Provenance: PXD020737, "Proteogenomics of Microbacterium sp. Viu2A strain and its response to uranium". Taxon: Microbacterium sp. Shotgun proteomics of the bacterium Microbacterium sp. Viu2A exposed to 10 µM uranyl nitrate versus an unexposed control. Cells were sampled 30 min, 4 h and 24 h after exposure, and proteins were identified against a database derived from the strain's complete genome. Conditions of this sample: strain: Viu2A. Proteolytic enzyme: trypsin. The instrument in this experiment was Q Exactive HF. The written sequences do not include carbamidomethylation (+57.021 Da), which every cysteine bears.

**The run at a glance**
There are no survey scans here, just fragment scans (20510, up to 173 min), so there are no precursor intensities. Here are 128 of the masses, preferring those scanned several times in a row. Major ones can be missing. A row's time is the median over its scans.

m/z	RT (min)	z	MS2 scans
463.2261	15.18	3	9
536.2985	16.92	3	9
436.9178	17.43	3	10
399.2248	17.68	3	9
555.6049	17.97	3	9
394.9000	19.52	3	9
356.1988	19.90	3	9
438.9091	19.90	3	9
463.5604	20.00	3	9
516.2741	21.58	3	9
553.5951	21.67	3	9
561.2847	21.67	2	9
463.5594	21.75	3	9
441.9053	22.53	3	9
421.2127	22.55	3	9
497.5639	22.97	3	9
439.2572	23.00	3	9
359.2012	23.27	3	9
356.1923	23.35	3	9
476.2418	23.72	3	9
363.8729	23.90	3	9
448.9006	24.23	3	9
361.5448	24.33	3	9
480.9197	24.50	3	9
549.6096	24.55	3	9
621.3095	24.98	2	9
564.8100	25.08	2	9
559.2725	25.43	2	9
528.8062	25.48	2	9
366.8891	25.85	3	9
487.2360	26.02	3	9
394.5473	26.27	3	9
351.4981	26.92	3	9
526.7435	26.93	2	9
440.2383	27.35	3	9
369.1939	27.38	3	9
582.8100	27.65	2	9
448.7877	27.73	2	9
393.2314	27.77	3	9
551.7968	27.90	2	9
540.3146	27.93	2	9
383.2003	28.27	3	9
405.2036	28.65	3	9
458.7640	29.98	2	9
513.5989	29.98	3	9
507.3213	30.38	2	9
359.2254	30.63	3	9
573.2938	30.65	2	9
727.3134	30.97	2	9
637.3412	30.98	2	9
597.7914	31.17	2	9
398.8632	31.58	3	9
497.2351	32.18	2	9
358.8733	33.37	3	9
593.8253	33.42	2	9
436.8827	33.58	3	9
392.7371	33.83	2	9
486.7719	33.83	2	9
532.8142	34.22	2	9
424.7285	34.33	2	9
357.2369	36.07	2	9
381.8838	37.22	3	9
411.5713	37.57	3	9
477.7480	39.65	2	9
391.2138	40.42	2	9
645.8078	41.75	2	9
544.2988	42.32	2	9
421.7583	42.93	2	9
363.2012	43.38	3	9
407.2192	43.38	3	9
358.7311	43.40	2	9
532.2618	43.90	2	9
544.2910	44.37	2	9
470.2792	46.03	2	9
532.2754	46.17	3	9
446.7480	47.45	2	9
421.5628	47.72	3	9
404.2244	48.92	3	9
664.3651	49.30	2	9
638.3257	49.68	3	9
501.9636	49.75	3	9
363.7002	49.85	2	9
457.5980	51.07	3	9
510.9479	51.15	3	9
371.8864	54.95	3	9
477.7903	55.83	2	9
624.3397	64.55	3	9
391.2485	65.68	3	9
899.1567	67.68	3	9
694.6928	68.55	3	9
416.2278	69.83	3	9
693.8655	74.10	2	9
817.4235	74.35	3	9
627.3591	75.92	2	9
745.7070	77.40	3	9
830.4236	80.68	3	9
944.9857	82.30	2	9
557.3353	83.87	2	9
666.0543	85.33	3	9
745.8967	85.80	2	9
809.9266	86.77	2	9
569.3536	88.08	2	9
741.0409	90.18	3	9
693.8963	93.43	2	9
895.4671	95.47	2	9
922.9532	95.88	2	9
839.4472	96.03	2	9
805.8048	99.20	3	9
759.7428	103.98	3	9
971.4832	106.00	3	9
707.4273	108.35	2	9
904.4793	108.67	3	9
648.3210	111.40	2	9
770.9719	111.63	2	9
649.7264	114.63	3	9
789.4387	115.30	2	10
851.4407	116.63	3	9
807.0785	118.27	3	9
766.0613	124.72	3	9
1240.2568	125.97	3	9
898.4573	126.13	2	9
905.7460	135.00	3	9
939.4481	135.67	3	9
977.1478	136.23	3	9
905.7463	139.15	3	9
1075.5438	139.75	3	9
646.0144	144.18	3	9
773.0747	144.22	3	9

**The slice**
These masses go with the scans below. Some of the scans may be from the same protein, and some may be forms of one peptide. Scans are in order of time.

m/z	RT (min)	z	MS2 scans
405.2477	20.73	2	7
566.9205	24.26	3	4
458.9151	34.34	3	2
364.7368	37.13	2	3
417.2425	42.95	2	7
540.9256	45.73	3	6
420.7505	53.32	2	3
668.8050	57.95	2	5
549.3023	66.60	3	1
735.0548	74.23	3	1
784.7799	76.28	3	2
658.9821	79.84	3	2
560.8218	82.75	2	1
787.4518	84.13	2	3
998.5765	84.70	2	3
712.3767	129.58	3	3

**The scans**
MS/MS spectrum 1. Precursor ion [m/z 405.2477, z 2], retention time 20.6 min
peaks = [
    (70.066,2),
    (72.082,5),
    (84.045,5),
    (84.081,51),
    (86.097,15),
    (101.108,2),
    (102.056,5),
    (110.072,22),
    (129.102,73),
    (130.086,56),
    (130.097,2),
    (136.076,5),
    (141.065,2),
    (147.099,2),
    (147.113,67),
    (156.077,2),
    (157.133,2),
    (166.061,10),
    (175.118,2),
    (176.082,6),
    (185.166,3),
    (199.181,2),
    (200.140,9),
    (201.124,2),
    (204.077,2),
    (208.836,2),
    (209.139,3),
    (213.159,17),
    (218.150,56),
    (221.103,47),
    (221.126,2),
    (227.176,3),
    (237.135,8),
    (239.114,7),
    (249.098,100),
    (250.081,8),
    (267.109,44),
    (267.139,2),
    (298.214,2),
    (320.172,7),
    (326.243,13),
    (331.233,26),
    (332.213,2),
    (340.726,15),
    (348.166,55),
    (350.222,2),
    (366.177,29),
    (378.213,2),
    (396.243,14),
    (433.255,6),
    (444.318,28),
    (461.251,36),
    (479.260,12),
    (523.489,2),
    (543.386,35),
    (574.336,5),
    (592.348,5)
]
Rank 1: EHVLLAK
Certainty: confident
Alternatives: -
Ions assigned:
  72.082 immonium V
  84.045 immonium E-H2O
  84.081 immonium K-NH3
  86.097 immonium L/I
  101.108 immonium K
  102.056 a1
  110.072 immonium H
  129.102 y1-H2O
  130.086 y1-NH3
  147.113 y1
  185.166 int. VL-CO
  199.181 int. LL-CO
  200.140 y2-H2O
  201.124 y2-NH3
  209.139 int. HV-CO
  213.159 int. VL
  218.150 y2
  227.176 int. LL
  237.135 int. HV
  239.114 a2
  249.098 b2-H2O
  267.109 b2
  298.214 int. LLA
  326.243 int. VLL
  331.233 y3
  332.213 y6-NH3++
  340.726 y6++
  348.166 b3-H2O
  366.177 b3
  396.243 p-H2O++
  444.318 y4
  461.251 b4-H2O
  479.260 b4
  543.386 y5
  574.336 b5-H2O
  592.348 b5

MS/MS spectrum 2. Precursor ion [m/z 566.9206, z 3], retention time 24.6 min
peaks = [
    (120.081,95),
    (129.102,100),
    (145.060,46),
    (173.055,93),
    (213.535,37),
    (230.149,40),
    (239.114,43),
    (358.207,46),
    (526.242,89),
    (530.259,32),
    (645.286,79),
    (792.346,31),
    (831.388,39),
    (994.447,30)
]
Rank 1: DGSSETKTTFDGDGGPK
Certainty: probable
Alternatives: -
Ions assigned:
  120.081 immonium F
  129.102 y1-H2O
  145.060 a2
  173.055 b2
  230.149 int. TK
  358.207 y4
  530.259 y6
  645.286 y7
  792.346 y8
  994.447 y10

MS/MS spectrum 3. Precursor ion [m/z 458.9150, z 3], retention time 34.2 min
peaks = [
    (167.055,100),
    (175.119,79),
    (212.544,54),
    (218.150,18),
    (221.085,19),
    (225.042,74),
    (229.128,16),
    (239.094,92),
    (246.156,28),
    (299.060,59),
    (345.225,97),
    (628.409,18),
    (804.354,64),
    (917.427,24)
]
Rank 1: ADRSTSEGLIVAR
Certainty: confident
Alternatives: -
Ions assigned:
  175.119 y1
  229.128 y2-NH3
  246.156 y2
  345.225 y3
  628.409 y6
  804.354 b8
  917.427 b9

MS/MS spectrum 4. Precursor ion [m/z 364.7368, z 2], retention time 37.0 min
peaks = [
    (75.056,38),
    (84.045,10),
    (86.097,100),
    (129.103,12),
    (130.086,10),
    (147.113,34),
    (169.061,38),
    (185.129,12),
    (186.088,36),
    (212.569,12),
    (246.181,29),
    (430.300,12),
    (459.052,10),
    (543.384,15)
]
Rank 1: GQLALVK
Certainty: confident
Alternatives: -
Ions assigned:
  84.045 immonium Q-NH3
  86.097 immonium L/I
  129.103 y1-H2O
  130.086 y1-NH3
  147.113 y1
  169.061 b2-NH3
  185.129 int. LA
  186.088 b2
  246.181 y2
  430.300 y4
  543.384 y5

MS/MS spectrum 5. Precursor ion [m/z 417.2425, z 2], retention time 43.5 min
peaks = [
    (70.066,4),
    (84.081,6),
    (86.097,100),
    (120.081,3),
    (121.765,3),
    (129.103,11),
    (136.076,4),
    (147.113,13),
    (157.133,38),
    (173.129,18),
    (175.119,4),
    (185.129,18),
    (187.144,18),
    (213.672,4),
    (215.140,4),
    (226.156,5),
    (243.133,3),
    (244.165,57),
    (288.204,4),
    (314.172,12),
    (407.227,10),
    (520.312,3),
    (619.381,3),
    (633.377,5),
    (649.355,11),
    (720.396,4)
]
Rank 1: LAELYPK
Certainty: confident
Alternatives: -
Ions assigned:
  70.066 immonium P
  84.081 immonium K-NH3
  86.097 immonium L/I
  129.103 y1-H2O
  136.076 immonium Y
  147.113 y1
  157.133 a2
  185.129 b2
  215.140 int. EL-CO
  226.156 y2-H2O
  243.133 int. EL
  244.165 y2
  314.172 b3
  407.227 y3
  520.312 y4
  649.355 y5
  720.396 y6

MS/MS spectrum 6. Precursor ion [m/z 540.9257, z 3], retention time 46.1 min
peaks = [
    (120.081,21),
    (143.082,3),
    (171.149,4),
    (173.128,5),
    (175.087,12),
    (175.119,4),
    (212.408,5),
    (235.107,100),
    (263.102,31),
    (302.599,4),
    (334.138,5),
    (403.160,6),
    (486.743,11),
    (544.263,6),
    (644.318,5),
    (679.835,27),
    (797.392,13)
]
Rank 1: DFASIDSAPEERQR
Certainty: probable
Alternatives: -
Ions assigned:
  120.081 immonium F
  175.119 y1
  235.107 a2
  263.102 b2
  334.138 b3
  403.160 b4-H2O
  486.743 y8++
  544.263 y9++
  644.318 y11++
  679.835 y12++
  797.392 y6-NH3

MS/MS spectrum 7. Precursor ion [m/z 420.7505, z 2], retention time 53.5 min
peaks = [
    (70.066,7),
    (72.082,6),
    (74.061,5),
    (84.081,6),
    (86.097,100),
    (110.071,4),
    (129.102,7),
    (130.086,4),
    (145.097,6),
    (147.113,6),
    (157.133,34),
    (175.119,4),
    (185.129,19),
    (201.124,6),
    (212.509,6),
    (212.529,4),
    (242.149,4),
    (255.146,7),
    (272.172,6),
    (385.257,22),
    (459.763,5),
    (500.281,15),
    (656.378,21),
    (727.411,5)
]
Rank 1: LAGVDIPR
Certainty: confident
Alternatives: -
Ions assigned:
  70.066 immonium P
  72.082 immonium V
  86.097 immonium L/I
  157.133 a2
  175.119 y1
  185.129 b2
  242.149 b3
  255.146 y2-NH3
  272.172 y2
  385.257 y3
  500.281 y4
  656.378 y6
  727.411 y7

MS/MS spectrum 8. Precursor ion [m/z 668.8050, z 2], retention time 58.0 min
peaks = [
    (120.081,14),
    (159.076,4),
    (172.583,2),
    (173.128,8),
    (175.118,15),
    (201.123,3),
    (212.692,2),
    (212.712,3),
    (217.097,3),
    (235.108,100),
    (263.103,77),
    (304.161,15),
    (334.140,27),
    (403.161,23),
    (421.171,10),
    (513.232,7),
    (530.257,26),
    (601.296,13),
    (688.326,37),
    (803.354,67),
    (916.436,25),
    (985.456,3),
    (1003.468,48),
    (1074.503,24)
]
Relative to scan 6, this peptide measures about 284.16 Da lighter. Shared peaks include scan 6's b2, b3 and y1.
Rank 1: DFASIDSAPEER
Certainty: confident
Alternatives: -
Ions assigned:
  120.081 immonium F
  159.076 int. AS
  173.128 int. SI-CO
  175.118 y1
  201.123 int. SI
  235.108 a2
  263.103 b2
  304.161 y2
  334.140 b3
  403.161 b4-H2O
  421.171 b4
  513.232 y4-NH3
  530.257 y4
  601.296 y5
  688.326 y6
  803.354 y7
  916.436 y8
  985.456 y9-H2O
  1003.468 y9
  1074.503 y10

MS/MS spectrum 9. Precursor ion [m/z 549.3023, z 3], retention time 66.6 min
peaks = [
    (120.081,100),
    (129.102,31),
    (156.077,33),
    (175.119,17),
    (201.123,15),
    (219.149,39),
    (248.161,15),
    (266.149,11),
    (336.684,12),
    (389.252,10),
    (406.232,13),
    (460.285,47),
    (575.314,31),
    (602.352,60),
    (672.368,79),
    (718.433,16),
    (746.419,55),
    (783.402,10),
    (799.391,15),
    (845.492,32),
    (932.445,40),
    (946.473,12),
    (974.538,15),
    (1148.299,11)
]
Rank 1: FLRESIVEPDAITR
Certainty: confident
Alternatives: -
Ions assigned:
  120.081 immonium F
  175.119 y1
  201.123 int. SI
  336.684 y6++
  389.252 y3
  460.285 y4
  575.314 y5
  672.368 y6
  746.419 b6
  783.402 y7-H2O
  845.492 b7
  974.538 b8

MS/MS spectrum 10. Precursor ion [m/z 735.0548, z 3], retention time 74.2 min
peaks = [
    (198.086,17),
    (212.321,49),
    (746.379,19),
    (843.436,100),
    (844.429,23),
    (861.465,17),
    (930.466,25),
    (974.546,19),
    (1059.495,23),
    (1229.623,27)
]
Rank 1: ASGANLPHLIAVESPQQDISR
Certainty: probable
Alternatives: -
Ions assigned:
  198.086 b3-H2O
  746.379 y6
  843.436 y7
  844.429 b9-NH3
  861.465 b9
  930.466 y8
  974.546 b10
  1059.495 y9
  1229.623 y11

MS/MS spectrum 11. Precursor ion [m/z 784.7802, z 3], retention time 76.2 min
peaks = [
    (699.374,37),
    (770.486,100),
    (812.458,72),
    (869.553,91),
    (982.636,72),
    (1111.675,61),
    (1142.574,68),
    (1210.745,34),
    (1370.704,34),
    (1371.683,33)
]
Rank 1: AERGTLAINSEVEIVGLRPTVK
Certainty: probable
Alternatives: -
Ions assigned:
  699.374 b7
  770.486 y7
  812.458 b8
  869.553 y8
  982.636 y9
  1111.675 y10
  1142.574 b11
  1210.745 y11

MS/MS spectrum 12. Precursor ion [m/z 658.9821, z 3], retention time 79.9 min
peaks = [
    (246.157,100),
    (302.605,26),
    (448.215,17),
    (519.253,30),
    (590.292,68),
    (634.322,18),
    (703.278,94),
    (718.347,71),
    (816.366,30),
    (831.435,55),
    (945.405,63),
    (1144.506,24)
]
Rank 1: NRDMADLEAQLQAASDAR
Certainty: confident
Alternatives: -
Ions assigned:
  246.157 y2
  448.215 y4
  519.253 y5
  590.292 y6
  703.278 b6
  718.347 y7
  816.366 b7
  831.435 y8
  945.405 b8
  1144.506 b10

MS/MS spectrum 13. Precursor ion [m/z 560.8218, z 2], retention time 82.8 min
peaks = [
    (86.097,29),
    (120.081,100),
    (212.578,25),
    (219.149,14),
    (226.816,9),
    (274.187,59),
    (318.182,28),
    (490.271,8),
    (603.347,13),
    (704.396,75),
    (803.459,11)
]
Rank 1: LGFVTITDVR
Certainty: confident
Alternatives: -
Ions assigned:
  86.097 immonium L/I
  120.081 immonium F
  274.187 y2
  318.182 b3
  603.347 y5
  704.396 y6
  803.459 y7

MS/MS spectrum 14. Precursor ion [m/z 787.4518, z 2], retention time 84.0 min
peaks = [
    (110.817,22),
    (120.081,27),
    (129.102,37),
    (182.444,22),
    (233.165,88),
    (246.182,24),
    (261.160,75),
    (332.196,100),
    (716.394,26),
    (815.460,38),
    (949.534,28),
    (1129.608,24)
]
Rank 1: FIALADKVADAAAAVK
Certainty: probable
Alternatives: -
Ions assigned:
  120.081 immonium F
  129.102 y1-H2O
  233.165 a2
  246.182 y2
  261.160 b2
  332.196 b3
  716.394 y8
  815.460 y9
  1129.608 y12

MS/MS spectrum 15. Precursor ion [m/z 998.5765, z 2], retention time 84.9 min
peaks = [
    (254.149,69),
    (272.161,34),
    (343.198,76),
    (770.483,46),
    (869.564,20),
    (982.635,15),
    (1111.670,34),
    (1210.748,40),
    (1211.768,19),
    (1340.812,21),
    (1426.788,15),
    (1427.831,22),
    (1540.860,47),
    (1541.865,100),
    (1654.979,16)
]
Compared with scan 11, this peptide measures about 356.18 Da lighter. Shared peaks include that scan's y7, y8, y9, y10 and y11. Shifted by that mass: that scan's b7 to 343.198 (b4 here).
Rank 1: GTLAINSEVEIVGLRPTVK
Certainty: probable
Alternatives: -
Ions assigned:
  254.149 b3-H2O
  272.161 b3
  343.198 b4
  770.483 y7
  869.564 y8
  982.635 y9
  1111.670 y10
  1210.748 y11
  1540.860 y14

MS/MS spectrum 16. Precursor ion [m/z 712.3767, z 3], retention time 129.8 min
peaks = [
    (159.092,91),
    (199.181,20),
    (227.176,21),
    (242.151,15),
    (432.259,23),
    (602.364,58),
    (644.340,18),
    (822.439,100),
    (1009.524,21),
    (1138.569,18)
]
Rank 1: ILDAATTALQEWGYGLASVR
Certainty: possible
Alternatives: -
Ions assigned:
  159.092 immonium W
  199.181 a2
  227.176 b2
  242.151 int. LQ
  432.259 y4
  602.364 y6
  822.439 y8

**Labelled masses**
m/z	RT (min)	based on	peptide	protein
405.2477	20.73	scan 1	EHVLLAK	tuf
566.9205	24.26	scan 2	DGSSETKTTFDGDGGPK	UPF0182 protein F6W70_05645 (A0AAD3ZZE3)
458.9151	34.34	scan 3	ADRSTSEGLIVAR	tsf
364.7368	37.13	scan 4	GQLALVK	rplY
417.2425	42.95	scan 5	LAELYPK	rplO
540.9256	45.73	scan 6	DFASIDSAPEERQR	tuf
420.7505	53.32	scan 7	LAGVDIPR	rpsM
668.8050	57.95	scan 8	DFASIDSAPEER	tuf
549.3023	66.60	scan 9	FLRESIVEPDAITR	Class I SAM-dependent methyltransferase (A0AAJ5SHE0)
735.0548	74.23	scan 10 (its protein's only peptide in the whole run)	ASGANLPHLIAVESPQQDISR	FHA domain-containing protein (A0AAD3X291) (rests on one peptide)
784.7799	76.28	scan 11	AERGTLAINSEVEIVGLRPTVK	tuf
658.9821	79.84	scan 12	NRDMADLEAQLQAASDAR	kbl
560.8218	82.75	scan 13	LGFVTITDVR	rbfA
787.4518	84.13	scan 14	FIALADKVADAAAAVK	tsf
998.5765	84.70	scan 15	GTLAINSEVEIVGLRPTVK	tuf
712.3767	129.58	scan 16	ILDAATTALQEWGYGLASVR (uncertain)	kbl, if the peptide is right

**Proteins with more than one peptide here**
- Scans 1, 6, 8, 11 and 15: 5 peptides of Elongation factor Tu (tuf, A0ACD4B3X4, Microbacterium maritypicum). These scans cover residues 49-62, 121-127 and 234-255 of its 396 residues.
- Scans 3 and 14: 2 peptides of Translation elongation factor Ts (tsf, A0ACD4B1G6, Microbacterium maritypicum). These scans cover residues 53-65 and 89-104 of its 275 residues.